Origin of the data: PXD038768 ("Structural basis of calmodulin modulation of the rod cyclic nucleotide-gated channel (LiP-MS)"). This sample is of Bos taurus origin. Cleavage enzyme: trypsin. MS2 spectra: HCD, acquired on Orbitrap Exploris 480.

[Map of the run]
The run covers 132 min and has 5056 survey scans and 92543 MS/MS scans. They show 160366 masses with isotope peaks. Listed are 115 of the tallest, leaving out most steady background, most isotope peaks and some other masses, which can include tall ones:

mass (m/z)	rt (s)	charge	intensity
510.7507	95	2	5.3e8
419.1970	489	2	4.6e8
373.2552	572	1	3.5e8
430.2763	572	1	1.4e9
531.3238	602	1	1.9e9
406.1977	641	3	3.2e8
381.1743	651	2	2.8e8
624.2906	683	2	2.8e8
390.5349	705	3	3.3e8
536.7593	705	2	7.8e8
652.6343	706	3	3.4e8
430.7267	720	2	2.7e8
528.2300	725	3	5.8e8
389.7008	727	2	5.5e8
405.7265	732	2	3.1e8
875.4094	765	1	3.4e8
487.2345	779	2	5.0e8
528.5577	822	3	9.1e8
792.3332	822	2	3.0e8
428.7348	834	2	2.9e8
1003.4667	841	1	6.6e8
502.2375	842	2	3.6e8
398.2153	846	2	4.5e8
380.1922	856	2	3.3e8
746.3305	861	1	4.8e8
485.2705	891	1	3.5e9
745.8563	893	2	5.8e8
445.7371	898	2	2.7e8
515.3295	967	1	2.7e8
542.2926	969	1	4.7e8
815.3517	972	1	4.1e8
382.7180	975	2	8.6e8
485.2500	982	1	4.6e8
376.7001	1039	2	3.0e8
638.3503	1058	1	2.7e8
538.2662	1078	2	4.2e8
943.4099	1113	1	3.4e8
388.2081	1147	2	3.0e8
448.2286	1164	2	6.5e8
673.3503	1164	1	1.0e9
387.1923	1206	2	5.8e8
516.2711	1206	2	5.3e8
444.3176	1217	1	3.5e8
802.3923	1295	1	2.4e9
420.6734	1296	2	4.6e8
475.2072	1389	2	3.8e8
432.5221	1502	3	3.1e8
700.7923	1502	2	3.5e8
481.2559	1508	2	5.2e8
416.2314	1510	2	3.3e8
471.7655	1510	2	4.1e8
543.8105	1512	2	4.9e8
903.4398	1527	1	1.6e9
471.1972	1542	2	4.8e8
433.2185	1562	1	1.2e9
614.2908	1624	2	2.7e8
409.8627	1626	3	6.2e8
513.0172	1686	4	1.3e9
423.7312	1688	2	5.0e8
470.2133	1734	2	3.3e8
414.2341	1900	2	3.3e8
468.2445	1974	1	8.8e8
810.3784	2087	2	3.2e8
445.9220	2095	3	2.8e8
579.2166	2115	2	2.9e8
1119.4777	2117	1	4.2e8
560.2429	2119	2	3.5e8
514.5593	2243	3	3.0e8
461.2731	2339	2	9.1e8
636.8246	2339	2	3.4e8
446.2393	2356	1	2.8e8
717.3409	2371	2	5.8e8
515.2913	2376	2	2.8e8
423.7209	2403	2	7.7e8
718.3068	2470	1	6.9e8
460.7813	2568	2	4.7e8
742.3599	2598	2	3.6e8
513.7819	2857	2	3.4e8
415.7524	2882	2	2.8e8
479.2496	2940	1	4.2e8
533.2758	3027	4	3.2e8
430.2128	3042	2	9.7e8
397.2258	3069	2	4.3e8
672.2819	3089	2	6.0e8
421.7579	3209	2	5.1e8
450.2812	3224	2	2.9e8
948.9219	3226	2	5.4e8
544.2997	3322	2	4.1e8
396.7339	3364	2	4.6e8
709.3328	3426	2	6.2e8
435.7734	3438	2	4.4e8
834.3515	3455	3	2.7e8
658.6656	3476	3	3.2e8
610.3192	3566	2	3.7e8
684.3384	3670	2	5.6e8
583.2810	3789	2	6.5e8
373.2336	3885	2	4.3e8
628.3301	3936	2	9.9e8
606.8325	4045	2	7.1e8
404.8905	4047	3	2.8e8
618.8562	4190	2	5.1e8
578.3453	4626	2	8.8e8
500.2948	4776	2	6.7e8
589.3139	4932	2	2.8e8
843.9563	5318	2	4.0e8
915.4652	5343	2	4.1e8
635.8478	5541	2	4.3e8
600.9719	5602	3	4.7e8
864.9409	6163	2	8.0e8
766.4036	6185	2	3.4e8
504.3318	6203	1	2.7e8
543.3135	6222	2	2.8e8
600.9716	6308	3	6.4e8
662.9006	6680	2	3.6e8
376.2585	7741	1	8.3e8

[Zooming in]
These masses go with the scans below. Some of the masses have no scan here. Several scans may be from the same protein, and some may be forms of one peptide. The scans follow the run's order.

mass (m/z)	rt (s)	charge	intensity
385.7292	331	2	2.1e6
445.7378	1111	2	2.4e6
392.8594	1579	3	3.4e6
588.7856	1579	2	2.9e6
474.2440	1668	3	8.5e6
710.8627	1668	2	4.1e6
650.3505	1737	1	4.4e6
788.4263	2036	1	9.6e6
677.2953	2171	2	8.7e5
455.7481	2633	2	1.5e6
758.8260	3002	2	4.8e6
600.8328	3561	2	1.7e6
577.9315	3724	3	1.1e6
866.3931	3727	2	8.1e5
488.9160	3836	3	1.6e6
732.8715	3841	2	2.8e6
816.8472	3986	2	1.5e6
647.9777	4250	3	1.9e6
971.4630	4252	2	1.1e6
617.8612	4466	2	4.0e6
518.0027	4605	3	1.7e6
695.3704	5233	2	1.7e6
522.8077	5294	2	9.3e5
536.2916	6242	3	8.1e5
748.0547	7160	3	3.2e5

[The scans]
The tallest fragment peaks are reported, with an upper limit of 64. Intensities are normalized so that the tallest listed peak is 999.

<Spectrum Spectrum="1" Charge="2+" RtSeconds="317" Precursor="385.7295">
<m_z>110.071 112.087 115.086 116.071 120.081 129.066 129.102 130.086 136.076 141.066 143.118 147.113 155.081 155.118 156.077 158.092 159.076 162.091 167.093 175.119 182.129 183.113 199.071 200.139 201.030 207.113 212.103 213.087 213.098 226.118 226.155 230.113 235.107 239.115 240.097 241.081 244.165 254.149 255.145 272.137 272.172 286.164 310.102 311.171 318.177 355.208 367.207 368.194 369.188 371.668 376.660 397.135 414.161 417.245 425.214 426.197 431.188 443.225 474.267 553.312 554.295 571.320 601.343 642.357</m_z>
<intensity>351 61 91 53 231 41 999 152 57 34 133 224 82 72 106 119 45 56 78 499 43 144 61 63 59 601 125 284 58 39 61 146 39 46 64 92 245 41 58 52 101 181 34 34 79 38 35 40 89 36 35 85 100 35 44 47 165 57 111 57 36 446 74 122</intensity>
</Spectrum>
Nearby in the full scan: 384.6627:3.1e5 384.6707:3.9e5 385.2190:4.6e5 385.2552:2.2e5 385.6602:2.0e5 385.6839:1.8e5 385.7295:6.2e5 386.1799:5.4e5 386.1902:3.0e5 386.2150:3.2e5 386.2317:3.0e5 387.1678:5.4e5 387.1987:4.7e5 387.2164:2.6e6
Possible identities:
#1 KAPGVGNK	99%
Fragment assignments:
- 129.102: y1-H2O
- 571.320: y6
- 147.113: y1
- 286.164: y6^2
- 130.086: y1-NH3
- 183.113: b2-NH3
- 642.357: y7
- 474.267: y5
- 318.177: y3
- 200.139: b2
- 425.214: int(PGVGN)
- 182.129: b2-H2O
- 254.149: int(PGV)
- 226.118: int(APG)
- 554.295: y6-NH3
- 417.245: y4
- 311.171: int(PGVG)

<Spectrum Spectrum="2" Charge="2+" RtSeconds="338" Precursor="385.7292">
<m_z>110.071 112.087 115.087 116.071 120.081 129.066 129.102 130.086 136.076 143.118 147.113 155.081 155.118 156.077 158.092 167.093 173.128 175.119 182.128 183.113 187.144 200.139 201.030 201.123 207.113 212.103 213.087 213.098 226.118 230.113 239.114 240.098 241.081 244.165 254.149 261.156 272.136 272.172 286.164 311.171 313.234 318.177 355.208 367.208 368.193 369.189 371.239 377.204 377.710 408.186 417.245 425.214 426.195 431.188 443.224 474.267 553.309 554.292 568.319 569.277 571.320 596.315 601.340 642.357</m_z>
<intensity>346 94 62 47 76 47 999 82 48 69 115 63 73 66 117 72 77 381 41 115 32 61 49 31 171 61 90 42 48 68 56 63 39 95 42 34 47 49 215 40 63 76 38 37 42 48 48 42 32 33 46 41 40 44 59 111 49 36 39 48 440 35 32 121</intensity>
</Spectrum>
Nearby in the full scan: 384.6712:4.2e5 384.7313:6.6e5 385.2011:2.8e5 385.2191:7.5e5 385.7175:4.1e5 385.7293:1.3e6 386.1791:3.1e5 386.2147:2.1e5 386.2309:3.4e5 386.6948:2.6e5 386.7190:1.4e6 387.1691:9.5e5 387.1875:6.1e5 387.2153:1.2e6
The same precursor as scan 1 and at about the same time. Shared peaks include that scan's b2, y1, y3, y4, y5, y6, y6^2 and y7.
Possible identities:
#1 KAPGVGNK	99%
Fragment assignments:
- 129.102: y1-H2O
- 571.320: y6
- 286.164: y6^2
- 642.357: y7
- 183.113: b2-NH3
- 147.113: y1
- 474.267: y5
- 130.086: y1-NH3
- 318.177: y3
- 200.139: b2
- 226.118: int(APG)
- 417.245: y4
- 254.149: int(PGV)
- 182.128: b2-H2O
- 425.214: int(PGVGN)
- 311.171: int(PGVG)
- 554.292: y6-NH3
- 261.156: y2

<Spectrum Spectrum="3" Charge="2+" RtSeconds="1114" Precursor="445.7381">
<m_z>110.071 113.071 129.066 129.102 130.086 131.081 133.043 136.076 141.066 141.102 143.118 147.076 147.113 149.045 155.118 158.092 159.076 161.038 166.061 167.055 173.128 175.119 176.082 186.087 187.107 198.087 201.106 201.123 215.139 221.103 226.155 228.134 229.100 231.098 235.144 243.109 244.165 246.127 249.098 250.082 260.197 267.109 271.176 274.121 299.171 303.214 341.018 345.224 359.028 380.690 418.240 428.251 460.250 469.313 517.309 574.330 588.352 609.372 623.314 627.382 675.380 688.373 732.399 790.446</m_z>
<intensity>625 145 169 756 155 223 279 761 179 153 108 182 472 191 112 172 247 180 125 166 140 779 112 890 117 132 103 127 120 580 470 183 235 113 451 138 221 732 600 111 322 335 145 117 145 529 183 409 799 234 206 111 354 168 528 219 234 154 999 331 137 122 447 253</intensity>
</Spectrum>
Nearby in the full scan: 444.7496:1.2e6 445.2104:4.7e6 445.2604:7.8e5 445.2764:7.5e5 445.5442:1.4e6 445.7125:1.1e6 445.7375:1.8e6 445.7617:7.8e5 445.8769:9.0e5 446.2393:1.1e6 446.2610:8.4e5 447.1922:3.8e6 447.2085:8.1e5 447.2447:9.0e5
Possible identities:
#1 GTGSAGATIR	99%
Fragment assignments:
- 175.119: y1
- 517.309: y5
- 732.399: y8
- 159.076: b2
- 588.352: y6
- 131.081: a2
- 141.066: b2-H2O
- 158.092: y1-NH3
- 271.176: y2-NH3
- 675.380: y7
- 198.087: b3-H2O

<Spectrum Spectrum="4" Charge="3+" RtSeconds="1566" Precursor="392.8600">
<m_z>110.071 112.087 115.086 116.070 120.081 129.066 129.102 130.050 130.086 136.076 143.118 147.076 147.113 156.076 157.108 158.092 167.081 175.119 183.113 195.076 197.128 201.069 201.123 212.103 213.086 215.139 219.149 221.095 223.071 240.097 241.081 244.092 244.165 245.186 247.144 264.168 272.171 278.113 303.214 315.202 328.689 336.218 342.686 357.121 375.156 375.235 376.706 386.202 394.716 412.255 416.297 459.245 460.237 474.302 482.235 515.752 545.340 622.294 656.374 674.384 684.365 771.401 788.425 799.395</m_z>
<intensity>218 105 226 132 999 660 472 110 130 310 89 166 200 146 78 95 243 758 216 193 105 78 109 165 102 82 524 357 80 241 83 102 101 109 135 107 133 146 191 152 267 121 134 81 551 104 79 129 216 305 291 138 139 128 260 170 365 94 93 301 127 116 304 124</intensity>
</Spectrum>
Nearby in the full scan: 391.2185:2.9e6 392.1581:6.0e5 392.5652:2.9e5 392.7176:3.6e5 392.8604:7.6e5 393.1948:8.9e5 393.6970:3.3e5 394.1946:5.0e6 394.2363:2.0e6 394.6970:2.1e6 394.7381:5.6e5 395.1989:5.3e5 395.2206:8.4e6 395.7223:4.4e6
Possible identities:
#1 EQMNEELKR	99%
Fragment assignments:
- 175.119: y1
- 545.340: y4
- 788.425: y6
- 674.384: y5
- 416.297: y3
- 328.689: y5-H2O^2
- 240.097: b2-H2O
- 394.716: y6^2
- 303.214: y2
- 515.752: y8-NH3^2
- 460.237: y7^2
- 386.202: y6-NH3^2
- 771.401: y6-NH3
- 264.168: y4-H2O^2
- 112.087: imm R-NH3
- 158.092: y1-NH3
- 656.374: y5-H2O
- 241.081: b2-NH3
- 157.108: y1-H2O

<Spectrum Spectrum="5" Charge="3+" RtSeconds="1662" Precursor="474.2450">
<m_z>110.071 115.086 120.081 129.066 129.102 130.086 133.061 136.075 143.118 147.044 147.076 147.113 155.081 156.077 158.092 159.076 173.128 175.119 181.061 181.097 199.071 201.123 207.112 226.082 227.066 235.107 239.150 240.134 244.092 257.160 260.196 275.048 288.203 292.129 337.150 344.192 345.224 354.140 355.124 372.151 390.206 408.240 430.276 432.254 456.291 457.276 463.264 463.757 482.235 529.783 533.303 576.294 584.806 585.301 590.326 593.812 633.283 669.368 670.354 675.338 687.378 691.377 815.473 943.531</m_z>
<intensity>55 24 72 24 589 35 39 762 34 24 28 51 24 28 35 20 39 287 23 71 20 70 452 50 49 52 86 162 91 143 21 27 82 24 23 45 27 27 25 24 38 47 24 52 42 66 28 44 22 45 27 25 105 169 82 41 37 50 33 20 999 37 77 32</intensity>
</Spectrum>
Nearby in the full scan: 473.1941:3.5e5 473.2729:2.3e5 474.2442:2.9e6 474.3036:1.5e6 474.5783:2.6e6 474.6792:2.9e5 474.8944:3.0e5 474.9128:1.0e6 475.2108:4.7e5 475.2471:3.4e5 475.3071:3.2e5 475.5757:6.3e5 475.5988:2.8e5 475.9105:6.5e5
Possible identities:
#1 AYQDQKPGTSGLR	99%
Fragment assignments:
- 687.378: y7
- 136.075: imm Y
- 207.112: a2
- 175.119: y1
- 585.301: y11-NH3^2
- 257.160: int(QK)
- 584.806: y11-H2O^2
- 244.092: int(QD)
- 590.326: y6
- 288.203: y2
- 815.473: y8
- 235.107: b2
- 432.254: y4
- 669.368: y7-H2O
- 408.240: y8^2
- 529.783: y10^2
- 344.192: y7^2
- 463.757: y9-NH3^2
- 593.812: y11^2
- 158.092: y1-NH3
- 670.354: y7-NH3
- 943.531: y9
- 463.264: y9-H2O^2
- 345.224: y3
- 533.303: y5
- 155.081: int(PG)
- 292.129: int(YQ)
- 372.151: int(QDQ)
- 675.338: y12^2
- 159.076: int(GT)

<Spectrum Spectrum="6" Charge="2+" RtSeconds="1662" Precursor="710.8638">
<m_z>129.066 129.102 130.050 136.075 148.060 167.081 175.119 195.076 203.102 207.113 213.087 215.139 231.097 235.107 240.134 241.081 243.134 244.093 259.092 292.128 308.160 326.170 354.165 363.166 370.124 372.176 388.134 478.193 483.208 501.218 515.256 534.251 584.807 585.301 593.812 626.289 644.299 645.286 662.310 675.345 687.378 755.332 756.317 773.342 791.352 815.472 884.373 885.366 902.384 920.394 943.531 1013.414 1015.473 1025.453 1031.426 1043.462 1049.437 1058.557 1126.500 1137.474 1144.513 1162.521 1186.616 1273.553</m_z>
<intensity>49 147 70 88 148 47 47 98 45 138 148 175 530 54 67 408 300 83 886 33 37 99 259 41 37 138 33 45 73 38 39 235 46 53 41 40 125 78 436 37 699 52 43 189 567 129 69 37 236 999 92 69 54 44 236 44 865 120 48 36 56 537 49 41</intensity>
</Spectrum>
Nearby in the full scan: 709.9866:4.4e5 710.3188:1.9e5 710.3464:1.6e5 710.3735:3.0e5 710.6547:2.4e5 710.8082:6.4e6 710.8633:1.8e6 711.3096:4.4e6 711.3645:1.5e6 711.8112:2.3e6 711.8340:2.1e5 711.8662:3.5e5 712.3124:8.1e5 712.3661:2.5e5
Same neutral mass as scan 5, at another charge and at about the same time. Shared peaks include scan 5's b2, y1, y7, y8, y9, y11^2 and y12^2.
Possible identities:
#1 AYQDQKPGTSGLR	99%
Fragment assignments:
- 687.378: y7
- 207.113: a2
- 815.472: y8
- 1058.557: y10
- 943.531: y9
- 136.075: imm Y
- 235.107: b2
- 585.301: y11-NH3^2
- 1186.616: y11
- 175.119: y1
- 584.807: y11-H2O^2
- 478.193: b4
- 363.166: b3
- 593.812: y11^2
- 675.345: y12^2

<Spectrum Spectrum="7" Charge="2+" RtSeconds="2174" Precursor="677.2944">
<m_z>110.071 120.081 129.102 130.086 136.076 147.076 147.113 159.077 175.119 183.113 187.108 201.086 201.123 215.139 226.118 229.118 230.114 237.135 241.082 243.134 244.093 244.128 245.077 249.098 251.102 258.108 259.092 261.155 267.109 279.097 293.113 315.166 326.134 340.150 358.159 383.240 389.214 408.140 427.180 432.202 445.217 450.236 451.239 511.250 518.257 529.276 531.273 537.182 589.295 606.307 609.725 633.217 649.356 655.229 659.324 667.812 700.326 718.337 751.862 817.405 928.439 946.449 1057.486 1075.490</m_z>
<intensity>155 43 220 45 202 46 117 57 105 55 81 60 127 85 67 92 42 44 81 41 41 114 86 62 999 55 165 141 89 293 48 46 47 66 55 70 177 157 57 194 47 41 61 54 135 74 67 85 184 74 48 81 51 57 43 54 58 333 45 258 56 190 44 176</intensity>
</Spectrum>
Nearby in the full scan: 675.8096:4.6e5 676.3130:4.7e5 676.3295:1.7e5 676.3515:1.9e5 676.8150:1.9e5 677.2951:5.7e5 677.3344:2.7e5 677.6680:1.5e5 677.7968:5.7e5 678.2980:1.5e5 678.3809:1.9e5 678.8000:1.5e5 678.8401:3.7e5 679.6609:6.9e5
Possible identities:
#1 DYEEVEAEGANK	99%
Fragment assignments:
- 251.102: a2
- 718.337: y7
- 279.097: b2
- 817.405: y8
- 129.102: y1-H2O
- 136.076: imm Y
- 946.449: y9
- 589.295: y6
- 389.214: y4
- 1075.490: y10
- 259.092: int(EE)
- 408.140: b3
- 261.155: y2
- 518.257: y5
- 201.123: int(EV-CO)
- 147.113: y1
- 244.128: y2-NH3
- 229.118: int(EV)
- 537.182: b4
- 241.082: int(EE-H2O)
- 340.150: int(EEV-H2O)
- 201.086: int(EA)
- 700.326: y7-H2O
- 928.439: y9-H2O
- 258.108: int(AEG)
- 358.159: int(EEV)
- 293.113: int(YE)
- 315.166: y3-NH3
- 130.086: y1-NH3
- 1057.486: y10-H2O

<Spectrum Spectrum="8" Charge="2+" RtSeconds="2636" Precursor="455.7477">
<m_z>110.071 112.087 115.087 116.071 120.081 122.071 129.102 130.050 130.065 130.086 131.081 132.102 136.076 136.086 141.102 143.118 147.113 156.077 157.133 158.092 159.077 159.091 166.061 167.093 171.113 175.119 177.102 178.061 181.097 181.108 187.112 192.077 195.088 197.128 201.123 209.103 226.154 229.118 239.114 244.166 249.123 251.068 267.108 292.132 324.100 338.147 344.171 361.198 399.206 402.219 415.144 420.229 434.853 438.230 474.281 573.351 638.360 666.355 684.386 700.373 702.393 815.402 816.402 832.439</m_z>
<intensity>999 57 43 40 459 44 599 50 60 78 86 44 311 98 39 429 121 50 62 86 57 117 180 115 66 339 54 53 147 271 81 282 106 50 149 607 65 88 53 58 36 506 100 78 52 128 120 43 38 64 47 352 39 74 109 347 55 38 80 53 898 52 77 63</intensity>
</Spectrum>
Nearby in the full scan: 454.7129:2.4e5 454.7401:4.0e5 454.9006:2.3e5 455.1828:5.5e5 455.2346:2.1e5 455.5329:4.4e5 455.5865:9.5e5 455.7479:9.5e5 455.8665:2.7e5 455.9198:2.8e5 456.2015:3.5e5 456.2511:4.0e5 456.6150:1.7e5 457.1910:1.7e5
Possible identities:
#1 AHEVLWR	99%
Fragment assignments:
- 110.071: imm H
- 702.393: y5
- 209.103: b2
- 420.229: y6^2
- 573.351: y4
- 175.119: y1
- 181.108: a2
- 201.123: int(EV-CO)
- 338.147: b3
- 344.171: y2-NH3
- 159.091: imm W
- 474.281: y3
- 267.108: int(HE)
- 229.118: int(EV)
- 158.092: y1-NH3
- 684.386: y5-H2O
- 112.087: imm R-NH3
- 239.114: int(HE-CO)
- 361.198: y2

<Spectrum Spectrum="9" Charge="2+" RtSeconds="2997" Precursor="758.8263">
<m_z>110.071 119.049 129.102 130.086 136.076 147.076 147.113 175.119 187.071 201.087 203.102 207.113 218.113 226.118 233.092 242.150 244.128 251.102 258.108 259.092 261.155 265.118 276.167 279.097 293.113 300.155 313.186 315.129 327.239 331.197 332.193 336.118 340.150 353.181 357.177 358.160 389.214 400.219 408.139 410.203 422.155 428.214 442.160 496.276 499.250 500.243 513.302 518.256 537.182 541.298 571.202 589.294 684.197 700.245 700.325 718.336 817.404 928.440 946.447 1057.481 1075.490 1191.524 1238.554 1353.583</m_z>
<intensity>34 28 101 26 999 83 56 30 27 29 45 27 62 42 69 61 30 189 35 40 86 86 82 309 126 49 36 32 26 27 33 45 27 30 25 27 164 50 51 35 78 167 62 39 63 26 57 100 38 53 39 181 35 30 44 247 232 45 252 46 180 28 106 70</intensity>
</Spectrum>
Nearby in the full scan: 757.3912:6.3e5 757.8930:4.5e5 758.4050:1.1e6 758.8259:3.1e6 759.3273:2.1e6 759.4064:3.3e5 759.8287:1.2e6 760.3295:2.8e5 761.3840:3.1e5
Compared with scan 7, the neutral mass is about 163.06 Da heavier. Shared peaks include that scan's y2, y4, y5, y6, y7, y8, y9 and y10. Moved by the same mass: that scan's b2 to 442.160 (b3 here), b3 to 571.202 (b4 here), b4 to 700.245 (b5 here).
Possible identities:
#1 YDYEEVEAEGANK	99%
Fragment assignments:
- 136.076: imm Y
- 279.097: b2
- 946.447: y9
- 718.336: y7
- 817.404: y8
- 251.102: a2
- 589.294: y6
- 1075.490: y10
- 389.214: y4
- 293.113: int(YE)
- 1238.554: y11
- 129.102: y1-H2O
- 518.256: y5
- 265.118: int(YE-CO)
- 261.155: y2
- 422.155: int(YEE)
- 1353.583: y12
- 442.160: b3
- 147.113: y1
- 408.139: int(DYE)
- 300.155: int(VEA)
- 1057.481: y10-H2O
- 928.440: y9-H2O
- 700.325: y7-H2O
- 259.092: int(EE)
- 571.202: b4
- 537.182: int(DYEE)
- 258.108: int(AEG)
- 332.193: y3
- 700.245: b5
- 244.128: y2-NH3
- 201.087: int(EA)
- 187.071: int(EG)
- 340.150: int(EEV-H2O)
- 358.160: int(EEV)
- 500.243: y5-H2O
- 130.086: y1-NH3

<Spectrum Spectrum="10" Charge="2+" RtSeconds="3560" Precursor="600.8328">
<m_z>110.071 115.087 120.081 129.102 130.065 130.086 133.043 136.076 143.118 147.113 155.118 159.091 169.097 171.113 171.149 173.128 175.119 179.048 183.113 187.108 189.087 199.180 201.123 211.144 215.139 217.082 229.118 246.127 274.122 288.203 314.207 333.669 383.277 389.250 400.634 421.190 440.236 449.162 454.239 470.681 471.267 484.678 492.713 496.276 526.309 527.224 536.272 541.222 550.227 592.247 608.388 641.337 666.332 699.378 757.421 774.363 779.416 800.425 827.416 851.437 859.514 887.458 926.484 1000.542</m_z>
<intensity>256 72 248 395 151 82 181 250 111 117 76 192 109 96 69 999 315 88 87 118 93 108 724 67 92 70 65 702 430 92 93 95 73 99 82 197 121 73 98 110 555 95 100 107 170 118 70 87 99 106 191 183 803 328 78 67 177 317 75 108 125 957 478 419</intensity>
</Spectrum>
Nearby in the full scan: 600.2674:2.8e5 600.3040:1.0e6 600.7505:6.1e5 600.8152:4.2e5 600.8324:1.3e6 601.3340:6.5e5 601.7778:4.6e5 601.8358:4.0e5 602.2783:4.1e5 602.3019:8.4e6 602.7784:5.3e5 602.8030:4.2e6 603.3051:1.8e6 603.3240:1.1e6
Possible identities:
#1 SIISTVEPAQR	99%
Fragment assignments:
- 173.128: a2
- 887.458: y8
- 201.123: b2
- 471.267: y4
- 1000.542: y9
- 699.378: y6
- 800.425: y7
- 175.119: y1
- 454.239: y4-NH3
- 314.207: b3
- 183.113: b2-H2O

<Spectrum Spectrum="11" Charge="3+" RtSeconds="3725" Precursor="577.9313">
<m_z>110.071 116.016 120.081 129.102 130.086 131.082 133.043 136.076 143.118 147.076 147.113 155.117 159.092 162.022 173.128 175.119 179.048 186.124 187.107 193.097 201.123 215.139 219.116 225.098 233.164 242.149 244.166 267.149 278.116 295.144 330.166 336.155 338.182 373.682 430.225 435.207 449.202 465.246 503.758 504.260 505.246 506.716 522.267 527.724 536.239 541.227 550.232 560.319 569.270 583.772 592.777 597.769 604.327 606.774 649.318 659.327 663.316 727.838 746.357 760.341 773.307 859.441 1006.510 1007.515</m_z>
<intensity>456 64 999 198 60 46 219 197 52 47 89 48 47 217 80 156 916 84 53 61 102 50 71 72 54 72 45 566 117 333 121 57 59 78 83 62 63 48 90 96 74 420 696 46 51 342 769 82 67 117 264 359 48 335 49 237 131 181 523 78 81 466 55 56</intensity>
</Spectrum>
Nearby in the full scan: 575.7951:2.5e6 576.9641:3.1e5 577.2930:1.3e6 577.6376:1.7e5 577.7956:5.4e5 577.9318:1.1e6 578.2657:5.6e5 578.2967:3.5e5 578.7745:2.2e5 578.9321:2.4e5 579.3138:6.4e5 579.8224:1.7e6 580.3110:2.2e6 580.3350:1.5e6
Possible identities:
#1 LRDC[Carbamidomethyl]NTHDSLLEVC[Carbamidomethyl]	99%
Fragment assignments:
- 179.048: y1
- 550.232: b9^2
- 110.071: imm H
- 506.716: b8^2
- 597.769: b10-H2O^2
- 541.227: b9-H2O^2
- 606.774: b10^2
- 133.043: imm C(cam)
- 727.838: b12^2
- 663.316: b11^2
- 278.116: y2
- 760.341: b6
- 449.202: b7^2

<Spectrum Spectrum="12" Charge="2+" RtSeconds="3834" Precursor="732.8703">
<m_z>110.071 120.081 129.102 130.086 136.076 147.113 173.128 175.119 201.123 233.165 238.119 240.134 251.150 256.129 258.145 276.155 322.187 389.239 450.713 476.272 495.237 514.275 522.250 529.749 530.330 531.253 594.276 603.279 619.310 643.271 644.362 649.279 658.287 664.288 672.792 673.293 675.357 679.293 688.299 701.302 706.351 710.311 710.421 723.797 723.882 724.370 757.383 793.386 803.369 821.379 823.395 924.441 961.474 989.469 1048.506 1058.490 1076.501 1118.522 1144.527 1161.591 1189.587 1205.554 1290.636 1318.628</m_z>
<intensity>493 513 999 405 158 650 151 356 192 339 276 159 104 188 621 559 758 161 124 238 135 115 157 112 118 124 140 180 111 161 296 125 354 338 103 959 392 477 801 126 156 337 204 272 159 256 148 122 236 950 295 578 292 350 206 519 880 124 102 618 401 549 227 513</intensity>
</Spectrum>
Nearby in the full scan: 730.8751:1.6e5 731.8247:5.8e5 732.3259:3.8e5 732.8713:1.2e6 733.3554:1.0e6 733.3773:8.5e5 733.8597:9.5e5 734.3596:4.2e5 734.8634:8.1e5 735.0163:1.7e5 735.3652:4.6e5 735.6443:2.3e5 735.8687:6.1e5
Possible identities:
#1 DRDVTFSPASIEK	99%
Fragment assignments:
- 129.102: y1-H2O
- 821.379: b7
- 1076.501: b10
- 147.113: y1
- 258.145: y2-H2O
- 1161.591: a11
- 276.155: y2
- 1058.490: b10-H2O
- 120.081: imm F
- 1318.628: b12
- 130.086: y1-NH3
- 1189.587: b11
- 675.357: y12^2
- 989.469: b9
- 644.362: y6
- 961.474: a9
- 238.119: int(SPA-H2O)
- 476.272: y4
- 803.369: b7-H2O
- 1290.636: a12
- 1048.506: a10
- 256.129: int(SPA)
- 389.239: y3
- 495.237: b9^2
- 450.713: b8-H2O^2
- 793.386: a7
- 529.749: b10-H2O^2

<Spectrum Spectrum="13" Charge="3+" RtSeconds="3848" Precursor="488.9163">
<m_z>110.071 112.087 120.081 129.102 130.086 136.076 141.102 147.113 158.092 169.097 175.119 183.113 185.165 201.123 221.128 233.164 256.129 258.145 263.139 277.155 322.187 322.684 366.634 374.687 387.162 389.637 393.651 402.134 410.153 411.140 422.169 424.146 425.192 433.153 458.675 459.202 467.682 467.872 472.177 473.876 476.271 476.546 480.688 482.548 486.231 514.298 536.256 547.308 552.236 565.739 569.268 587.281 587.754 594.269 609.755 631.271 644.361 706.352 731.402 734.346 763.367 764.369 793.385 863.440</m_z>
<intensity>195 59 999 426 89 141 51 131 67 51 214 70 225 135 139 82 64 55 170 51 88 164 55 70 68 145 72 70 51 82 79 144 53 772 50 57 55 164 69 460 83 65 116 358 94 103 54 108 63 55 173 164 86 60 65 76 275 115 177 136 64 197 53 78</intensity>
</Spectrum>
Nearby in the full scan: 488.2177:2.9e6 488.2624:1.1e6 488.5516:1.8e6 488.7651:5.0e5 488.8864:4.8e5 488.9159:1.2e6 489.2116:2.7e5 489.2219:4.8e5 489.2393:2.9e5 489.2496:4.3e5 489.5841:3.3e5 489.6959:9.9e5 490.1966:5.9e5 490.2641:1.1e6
The same neutral mass as scan 12, in a different charge state and at about the same time. Shared peaks include that scan's y1, y4 and y6.
Possible identities:
#1 DRDVTFSPASIEK	99%
Fragment assignments:
- 120.081: imm F
- 129.102: y1-H2O
- 644.361: y6
- 569.268: b5-H2O
- 587.281: b5
- 322.684: y6^2
- 734.346: b6
- 147.113: y1
- 706.352: a6
- 547.308: y5
- 486.231: b4
- 130.086: y1-NH3
- 476.271: y4
- 387.162: b3
- 256.129: int(SPA)
- 112.087: imm R-NH3
- 258.145: y2-H2O

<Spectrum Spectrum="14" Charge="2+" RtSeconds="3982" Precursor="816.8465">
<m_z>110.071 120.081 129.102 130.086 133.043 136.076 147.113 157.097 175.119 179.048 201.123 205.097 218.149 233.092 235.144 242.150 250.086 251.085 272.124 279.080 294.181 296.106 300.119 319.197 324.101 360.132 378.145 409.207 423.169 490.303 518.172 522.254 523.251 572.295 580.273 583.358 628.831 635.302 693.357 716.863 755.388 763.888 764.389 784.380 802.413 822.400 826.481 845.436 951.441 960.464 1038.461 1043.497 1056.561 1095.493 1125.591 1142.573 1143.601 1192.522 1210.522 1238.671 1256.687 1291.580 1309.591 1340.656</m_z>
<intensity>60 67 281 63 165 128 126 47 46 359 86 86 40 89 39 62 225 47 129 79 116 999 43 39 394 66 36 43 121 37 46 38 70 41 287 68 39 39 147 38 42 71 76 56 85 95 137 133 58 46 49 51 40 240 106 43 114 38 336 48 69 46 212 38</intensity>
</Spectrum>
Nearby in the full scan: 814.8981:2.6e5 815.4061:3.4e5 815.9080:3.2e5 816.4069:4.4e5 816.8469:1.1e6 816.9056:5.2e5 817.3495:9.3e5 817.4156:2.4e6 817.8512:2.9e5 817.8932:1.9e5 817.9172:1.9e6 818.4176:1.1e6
Possible identities:
#1 C[Carbamidomethyl]YVDGSEEIGNDFK	99%
Fragment assignments:
- 296.106: a2
- 324.101: b2
- 1210.522: y11
- 580.273: y5
- 129.102: y1-H2O
- 1095.493: y10
- 1309.591: y12
- 133.043: a1
- 693.357: y6
- 272.124: int(VDG)
- 136.076: imm Y
- 147.113: y1
- 423.169: b3
- 294.181: y2
- 822.400: y7
- 523.251: y4
- 120.081: imm F
- 130.086: y1-NH3
- 951.441: y8
- 1291.580: y12-H2O
- 409.207: y3
- 1192.522: y11-H2O

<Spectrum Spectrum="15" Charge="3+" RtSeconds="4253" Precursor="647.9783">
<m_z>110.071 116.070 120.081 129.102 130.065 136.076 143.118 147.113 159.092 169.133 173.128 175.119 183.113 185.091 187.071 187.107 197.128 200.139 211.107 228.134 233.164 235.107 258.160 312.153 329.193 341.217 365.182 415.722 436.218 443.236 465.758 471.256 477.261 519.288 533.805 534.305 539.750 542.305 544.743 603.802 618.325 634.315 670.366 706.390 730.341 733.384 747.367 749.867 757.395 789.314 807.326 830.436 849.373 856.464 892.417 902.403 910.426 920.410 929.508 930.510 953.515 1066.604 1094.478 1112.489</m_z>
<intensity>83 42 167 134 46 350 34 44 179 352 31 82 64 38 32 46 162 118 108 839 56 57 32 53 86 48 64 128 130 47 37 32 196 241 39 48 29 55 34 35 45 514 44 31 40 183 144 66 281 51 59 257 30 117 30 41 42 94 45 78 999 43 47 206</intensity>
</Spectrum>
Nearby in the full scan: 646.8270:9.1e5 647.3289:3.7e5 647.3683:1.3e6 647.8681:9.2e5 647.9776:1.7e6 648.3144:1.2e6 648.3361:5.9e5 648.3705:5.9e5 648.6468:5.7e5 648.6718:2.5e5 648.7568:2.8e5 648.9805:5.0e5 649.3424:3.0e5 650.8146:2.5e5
Possible identities:
#1 KIDNFEYSDPVDGSISR	99%
Fragment assignments:
- 634.315: y6
- 136.076: imm Y
- 830.436: y8
- 519.288: y5
- 1112.489: b9
- 733.384: y7
- 120.081: imm F
- 747.367: b6
- 415.722: y8^2
- 175.119: y1
- 365.182: b6-H2O^2
- 312.153: int(DPV)
- 1094.478: b9-H2O
- 618.325: b5
- 910.426: b7
- 730.341: b6-NH3
- 471.256: b4
- 892.417: b7-H2O

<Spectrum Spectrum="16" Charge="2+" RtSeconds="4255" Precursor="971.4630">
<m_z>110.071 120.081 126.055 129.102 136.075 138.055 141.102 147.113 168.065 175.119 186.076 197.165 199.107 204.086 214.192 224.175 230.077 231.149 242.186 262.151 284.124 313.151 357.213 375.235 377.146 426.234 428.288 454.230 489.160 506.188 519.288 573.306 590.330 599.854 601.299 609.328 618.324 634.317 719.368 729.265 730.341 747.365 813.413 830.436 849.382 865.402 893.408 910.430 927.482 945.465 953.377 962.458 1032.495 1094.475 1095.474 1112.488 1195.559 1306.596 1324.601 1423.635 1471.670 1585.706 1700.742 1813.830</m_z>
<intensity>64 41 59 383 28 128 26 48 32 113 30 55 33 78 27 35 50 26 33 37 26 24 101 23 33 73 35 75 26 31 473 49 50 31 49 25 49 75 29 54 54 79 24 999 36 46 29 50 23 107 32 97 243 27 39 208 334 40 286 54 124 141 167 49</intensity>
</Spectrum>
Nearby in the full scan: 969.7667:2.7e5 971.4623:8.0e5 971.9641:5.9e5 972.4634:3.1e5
The same neutral mass as scan 15, in a different charge state and at about the same time. Recurring here: that scan's b5, b6, b7, b9, y1, y5, y6 and y8.
Possible identities:
#1 KIDNFEYSDPVDGSISR	99%
Fragment assignments:
- 830.436: y8
- 519.288: y5
- 1195.559: y11
- 1324.601: y12
- 1032.495: y10
- 1112.488: b9
- 1700.742: y15
- 1585.706: y14
- 1471.670: y13
- 175.119: y1
- 945.465: y9
- 357.213: b3
- 962.458: parent-H2O^2
- 747.365: b6
- 634.317: y6
- 454.230: b4-NH3
- 730.341: b6-NH3
- 1423.635: b12
- 590.330: a5
- 910.430: b7
- 230.077: int(DN)
- 618.324: b5
- 1813.830: y16
- 601.299: b5-NH3
- 120.081: imm F
- 1306.596: y12-H2O
- 262.151: y2
- 224.175: b2-H2O
- 242.186: b2
- 377.146: int(DNF)
- 506.188: int(DNFE)
- 893.408: b7-NH3
- 719.368: a6
- 136.075: imm Y
- 1094.475: b9-H2O
- 214.192: a2
- 813.413: y8-NH3
- 375.235: y3

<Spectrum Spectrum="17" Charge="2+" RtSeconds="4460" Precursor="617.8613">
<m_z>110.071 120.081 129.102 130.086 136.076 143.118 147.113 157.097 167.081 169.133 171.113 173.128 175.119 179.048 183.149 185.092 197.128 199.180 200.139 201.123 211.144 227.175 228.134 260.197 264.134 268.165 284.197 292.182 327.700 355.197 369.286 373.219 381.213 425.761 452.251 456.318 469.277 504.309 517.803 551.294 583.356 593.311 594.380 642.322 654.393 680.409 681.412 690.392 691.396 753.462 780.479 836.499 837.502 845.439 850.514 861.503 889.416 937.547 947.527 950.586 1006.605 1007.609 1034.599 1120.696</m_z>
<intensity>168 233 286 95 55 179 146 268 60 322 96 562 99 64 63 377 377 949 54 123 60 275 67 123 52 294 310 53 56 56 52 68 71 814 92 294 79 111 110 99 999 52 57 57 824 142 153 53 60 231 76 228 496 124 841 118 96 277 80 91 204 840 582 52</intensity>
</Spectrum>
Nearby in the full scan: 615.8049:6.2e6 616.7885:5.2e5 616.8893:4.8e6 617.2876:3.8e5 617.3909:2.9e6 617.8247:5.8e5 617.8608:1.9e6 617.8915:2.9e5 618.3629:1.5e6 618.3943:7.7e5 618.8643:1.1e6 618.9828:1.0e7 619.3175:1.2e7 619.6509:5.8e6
Possible identities:
#1 SIPSPVAPLPTR	99%
Fragment assignments:
- 583.356: y5
- 850.514: y8
- 654.393: y6
- 425.761: y8^2
- 1034.599: y10
- 173.128: a2
- 268.165: int(PVA)
- 937.547: y9
- 753.462: y7
- 201.123: b2
- 517.803: y10^2
- 175.119: y1
- 452.251: int(PSPVA)
- 469.277: y9^2
- 381.213: int(PSPV)
- 373.219: y3
- 327.700: y6^2
- 355.197: int(SPVA)

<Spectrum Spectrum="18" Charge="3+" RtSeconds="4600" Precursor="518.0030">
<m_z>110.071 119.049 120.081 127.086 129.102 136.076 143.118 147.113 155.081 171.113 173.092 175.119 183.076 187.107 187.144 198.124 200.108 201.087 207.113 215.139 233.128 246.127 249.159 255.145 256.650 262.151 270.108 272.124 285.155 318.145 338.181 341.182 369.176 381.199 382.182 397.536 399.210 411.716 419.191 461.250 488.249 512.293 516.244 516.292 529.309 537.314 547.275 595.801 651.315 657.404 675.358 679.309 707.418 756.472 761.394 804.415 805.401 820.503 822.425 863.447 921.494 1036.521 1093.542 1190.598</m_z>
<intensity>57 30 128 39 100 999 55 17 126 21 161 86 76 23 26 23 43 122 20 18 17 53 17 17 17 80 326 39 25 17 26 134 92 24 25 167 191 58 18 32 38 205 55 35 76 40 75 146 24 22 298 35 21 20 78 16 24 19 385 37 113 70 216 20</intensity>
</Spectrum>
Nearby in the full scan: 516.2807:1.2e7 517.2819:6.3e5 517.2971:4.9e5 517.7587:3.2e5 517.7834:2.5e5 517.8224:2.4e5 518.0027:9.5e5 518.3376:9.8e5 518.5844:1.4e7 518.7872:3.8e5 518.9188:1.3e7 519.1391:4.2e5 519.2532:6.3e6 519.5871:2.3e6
Possible identities:
#1 KIQLTVLVKPSGIR	90%
Fragment assignments:
- 175.119: y1
- 529.309: y5
- 657.404: y6
- 756.472: y7

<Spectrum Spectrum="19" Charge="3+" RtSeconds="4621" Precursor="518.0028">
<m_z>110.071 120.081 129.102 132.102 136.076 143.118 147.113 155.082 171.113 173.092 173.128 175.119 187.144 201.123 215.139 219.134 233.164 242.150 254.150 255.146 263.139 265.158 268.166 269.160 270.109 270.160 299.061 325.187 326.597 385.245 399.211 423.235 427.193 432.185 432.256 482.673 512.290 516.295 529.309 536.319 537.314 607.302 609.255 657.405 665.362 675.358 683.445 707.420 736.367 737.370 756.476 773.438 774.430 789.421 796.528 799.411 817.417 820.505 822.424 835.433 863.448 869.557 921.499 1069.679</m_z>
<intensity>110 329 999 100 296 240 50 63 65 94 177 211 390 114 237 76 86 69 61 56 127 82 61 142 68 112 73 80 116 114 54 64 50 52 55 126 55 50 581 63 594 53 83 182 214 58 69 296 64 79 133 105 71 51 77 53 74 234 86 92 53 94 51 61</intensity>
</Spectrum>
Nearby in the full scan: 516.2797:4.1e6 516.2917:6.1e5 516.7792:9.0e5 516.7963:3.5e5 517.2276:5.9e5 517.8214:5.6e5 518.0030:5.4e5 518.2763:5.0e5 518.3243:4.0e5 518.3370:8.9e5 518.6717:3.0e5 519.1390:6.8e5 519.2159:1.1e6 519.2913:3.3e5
Same precursor as scan 18 and at about the same time. Recurring here: scan 18's y1, y5, y6 and y7.
Possible identities:
#1 KIQLTVLVKPSGIR	99%
Fragment assignments:
- 529.309: y5
- 175.119: y1
- 657.405: y6
- 756.476: y7
- 869.557: y8
- 233.164: b4-H2O^2
- 265.158: y5^2
- 796.528: b7
- 683.445: b6
- 1069.679: y10
- 432.256: y4

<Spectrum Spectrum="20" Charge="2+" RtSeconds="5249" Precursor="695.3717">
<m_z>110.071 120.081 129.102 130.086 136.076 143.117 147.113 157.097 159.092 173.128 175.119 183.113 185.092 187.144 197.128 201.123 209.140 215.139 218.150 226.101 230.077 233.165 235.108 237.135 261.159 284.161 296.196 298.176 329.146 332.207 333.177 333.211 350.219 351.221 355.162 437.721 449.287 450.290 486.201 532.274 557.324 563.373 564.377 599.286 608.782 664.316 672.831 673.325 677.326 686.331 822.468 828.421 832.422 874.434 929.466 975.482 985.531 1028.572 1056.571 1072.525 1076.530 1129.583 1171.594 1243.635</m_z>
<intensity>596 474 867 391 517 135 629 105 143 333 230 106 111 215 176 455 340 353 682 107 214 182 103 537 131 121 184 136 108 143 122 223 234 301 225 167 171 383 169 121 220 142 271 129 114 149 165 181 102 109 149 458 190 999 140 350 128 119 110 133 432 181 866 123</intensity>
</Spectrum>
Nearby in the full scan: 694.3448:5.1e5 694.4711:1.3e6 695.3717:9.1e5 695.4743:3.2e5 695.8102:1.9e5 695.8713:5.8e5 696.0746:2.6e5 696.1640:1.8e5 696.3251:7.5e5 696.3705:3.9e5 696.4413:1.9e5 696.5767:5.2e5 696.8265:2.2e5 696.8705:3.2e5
Possible identities:
#1 LSITTPEQMIEK	75%
Fragment assignments:
- 874.434: y7
- 129.102: y1-H2O
- 1171.594: y10-H2O
- 147.113: y1
- 201.123: b2
- 1076.530: y9
- 130.086: y1-NH3
- 975.482: y8
- 173.128: a2
- 355.162: int(PEQ)
- 296.196: b3-H2O
- 486.201: int(PEQM)
- 437.721: y7^2
- 599.286: int(PEQMI)
- 1243.635: b11
- 183.113: b2-H2O

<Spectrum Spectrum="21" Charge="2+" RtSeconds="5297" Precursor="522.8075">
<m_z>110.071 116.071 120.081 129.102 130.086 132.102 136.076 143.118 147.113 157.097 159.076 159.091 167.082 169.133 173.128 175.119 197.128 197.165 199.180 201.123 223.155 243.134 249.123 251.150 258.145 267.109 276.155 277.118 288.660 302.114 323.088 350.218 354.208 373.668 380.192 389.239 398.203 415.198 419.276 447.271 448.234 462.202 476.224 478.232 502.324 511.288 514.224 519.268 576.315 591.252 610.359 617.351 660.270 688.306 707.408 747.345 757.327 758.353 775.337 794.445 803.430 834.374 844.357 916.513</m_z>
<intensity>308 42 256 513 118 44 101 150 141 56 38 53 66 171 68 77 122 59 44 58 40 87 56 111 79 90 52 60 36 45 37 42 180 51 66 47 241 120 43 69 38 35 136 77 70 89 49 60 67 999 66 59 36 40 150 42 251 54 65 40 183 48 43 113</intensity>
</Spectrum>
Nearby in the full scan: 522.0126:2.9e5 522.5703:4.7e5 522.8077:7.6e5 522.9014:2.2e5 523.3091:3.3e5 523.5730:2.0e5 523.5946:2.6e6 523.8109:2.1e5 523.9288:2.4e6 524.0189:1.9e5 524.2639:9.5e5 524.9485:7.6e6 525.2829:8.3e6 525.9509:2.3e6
Possible identities:
#1 KLWDLLEK	90%
Fragment assignments:
- 129.102: y1-H2O
- 803.430: y6
- 147.113: y1
- 130.086: y1-NH3
- 916.513: y7
- 258.145: y2-H2O
- 502.324: y4
- 617.351: y5
- 159.091: imm W
- 276.155: y2
- 389.239: y3

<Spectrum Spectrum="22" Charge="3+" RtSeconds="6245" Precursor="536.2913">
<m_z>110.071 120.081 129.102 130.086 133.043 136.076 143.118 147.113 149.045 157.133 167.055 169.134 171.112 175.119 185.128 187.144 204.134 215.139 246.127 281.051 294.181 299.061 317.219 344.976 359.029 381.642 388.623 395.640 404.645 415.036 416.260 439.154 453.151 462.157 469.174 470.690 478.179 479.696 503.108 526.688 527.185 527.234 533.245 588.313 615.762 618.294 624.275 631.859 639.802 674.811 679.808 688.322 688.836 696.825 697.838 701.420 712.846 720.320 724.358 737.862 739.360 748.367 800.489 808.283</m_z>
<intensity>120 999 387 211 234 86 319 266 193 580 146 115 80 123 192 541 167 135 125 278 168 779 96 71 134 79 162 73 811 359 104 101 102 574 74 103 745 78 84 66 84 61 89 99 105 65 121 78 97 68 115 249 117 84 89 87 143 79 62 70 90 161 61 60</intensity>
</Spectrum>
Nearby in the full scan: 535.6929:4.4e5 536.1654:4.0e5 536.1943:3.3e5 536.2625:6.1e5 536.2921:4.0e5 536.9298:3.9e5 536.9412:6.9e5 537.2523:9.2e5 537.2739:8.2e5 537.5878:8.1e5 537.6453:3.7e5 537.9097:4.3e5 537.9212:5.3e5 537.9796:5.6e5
Possible identities:
#1 AIC[Carbamidomethyl]PDLHVDLGVLGK	90%
Fragment assignments:
- 157.133: a2
- 129.102: y1-H2O
- 147.113: y1
- 133.043: imm C(cam)
- 130.086: y1-NH3
- 185.128: b2
- 204.134: y2
- 110.071: imm H
- 317.219: y3
- 701.420: y7
- 631.859: y12^2
- 800.489: y8

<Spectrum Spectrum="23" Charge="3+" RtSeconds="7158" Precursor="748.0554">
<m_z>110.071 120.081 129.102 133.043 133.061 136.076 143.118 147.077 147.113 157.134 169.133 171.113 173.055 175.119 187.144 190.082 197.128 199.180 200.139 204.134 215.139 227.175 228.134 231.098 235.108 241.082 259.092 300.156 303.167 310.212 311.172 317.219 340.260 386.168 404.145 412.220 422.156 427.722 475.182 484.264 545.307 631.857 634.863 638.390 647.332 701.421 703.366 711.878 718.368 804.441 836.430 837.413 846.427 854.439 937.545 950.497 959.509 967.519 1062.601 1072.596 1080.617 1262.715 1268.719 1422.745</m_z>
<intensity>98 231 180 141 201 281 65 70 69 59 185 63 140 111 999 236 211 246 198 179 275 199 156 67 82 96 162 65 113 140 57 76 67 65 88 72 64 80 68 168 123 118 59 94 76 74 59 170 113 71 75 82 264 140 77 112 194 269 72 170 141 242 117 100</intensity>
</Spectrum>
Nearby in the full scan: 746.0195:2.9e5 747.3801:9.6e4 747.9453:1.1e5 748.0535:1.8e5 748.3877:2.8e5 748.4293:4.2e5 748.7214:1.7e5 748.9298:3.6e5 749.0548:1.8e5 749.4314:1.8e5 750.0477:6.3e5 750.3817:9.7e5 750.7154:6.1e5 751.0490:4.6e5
Against scan 22, this peptide measures about 635.29 Da heavier. The peaks in common include scan 22's y1, y2, y3, y7 and y12^2.
Possible identities:
#1 TIEEYAIC[Carbamidomethyl]PDLHVDLGVLGK	90%
Fragment assignments:
- 187.144: a2
- 136.076: imm Y
- 215.139: b2
- 1262.715: y12
- 197.128: b2-H2O
- 129.102: y1-H2O
- 204.134: y2
- 711.878: y13^2
- 133.043: imm C(cam)
- 631.857: y12^2
- 1422.745: y13
- 110.071: imm H
- 404.145: int(EEY-H2O)
- 937.545: y9
- 317.219: y3
- 701.421: y7
- 147.113: y1
- 422.156: int(EEY)
- 703.366: y13-NH3^2

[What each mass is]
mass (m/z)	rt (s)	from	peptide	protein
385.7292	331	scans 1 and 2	KAPGVGNK	CXADR
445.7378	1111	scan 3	GTGSAGATIR	PGM1
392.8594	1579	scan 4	EQMNEELKR	KCNB1
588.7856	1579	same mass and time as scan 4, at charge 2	EQMNEELKR	KCNB1
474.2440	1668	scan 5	AYQDQKPGTSGLR	PGM1
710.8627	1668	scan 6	AYQDQKPGTSGLR	PGM1
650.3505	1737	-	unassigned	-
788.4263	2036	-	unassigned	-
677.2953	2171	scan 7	DYEEVEAEGANK	PGM1
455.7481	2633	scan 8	AHEVLWR	KCNB1
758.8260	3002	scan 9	YDYEEVEAEGANK	PGM1
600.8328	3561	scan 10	SIISTVEPAQR	PGM1
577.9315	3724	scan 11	LRDC[Carbamidomethyl]NTHDSLLEVC[Carbamidomethyl]	KCNB1
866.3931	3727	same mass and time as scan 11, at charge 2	LRDC[Carbamidomethyl]NTHDSLLEVC[Carbamidomethyl]	KCNB1
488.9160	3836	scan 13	DRDVTFSPASIEK	MANF
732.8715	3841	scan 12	DRDVTFSPASIEK	MANF
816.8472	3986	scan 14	C[Carbamidomethyl]YVDGSEEIGNDFK	CXADR
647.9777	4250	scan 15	KIDNFEYSDPVDGSISR	PGM1
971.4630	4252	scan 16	KIDNFEYSDPVDGSISR	PGM1
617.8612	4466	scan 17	SIPSPVAPLPTR	KCNB1
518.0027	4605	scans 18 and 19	KIQLTVLVKPSGIR	CXADR
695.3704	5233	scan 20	LSITTPEQMIEK (uncertain)	CXADR, if the peptide is right
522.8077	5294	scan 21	KLWDLLEK	KCNB1
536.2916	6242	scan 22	AIC[Carbamidomethyl]PDLHVDLGVLGK	PGM1
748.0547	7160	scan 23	TIEEYAIC[Carbamidomethyl]PDLHVDLGVLGK	PGM1

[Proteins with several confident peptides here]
- Scans 1, 2, 14, 18 and 19: 3 peptides of Coxsackievirus and adenovirus receptor homolog (CXADR, Q8WMV3). These scans cover residues 124-159 of its 365 residues. Scan 20 may belong here too.
- Scans 3, 5, 6, 7, 9, 10, 15, 16, 22 and 23: 8 peptides of Phosphoglucomutase-1 (PGM1, Q08DP0). These scans cover residues 11-23, 42-52, 153-172, 428-440, 470-486 and 506-515 of its 562 residues.
- Scans 4, 8, 11, 17 and 21: 5 peptides of Potassium voltage-gated channel subfamily B member 1 (KCNB1, E1BDC5). These scans cover residues 41-47, 60-73, 142-150, 174-181 and 564-575 of its 858 residues.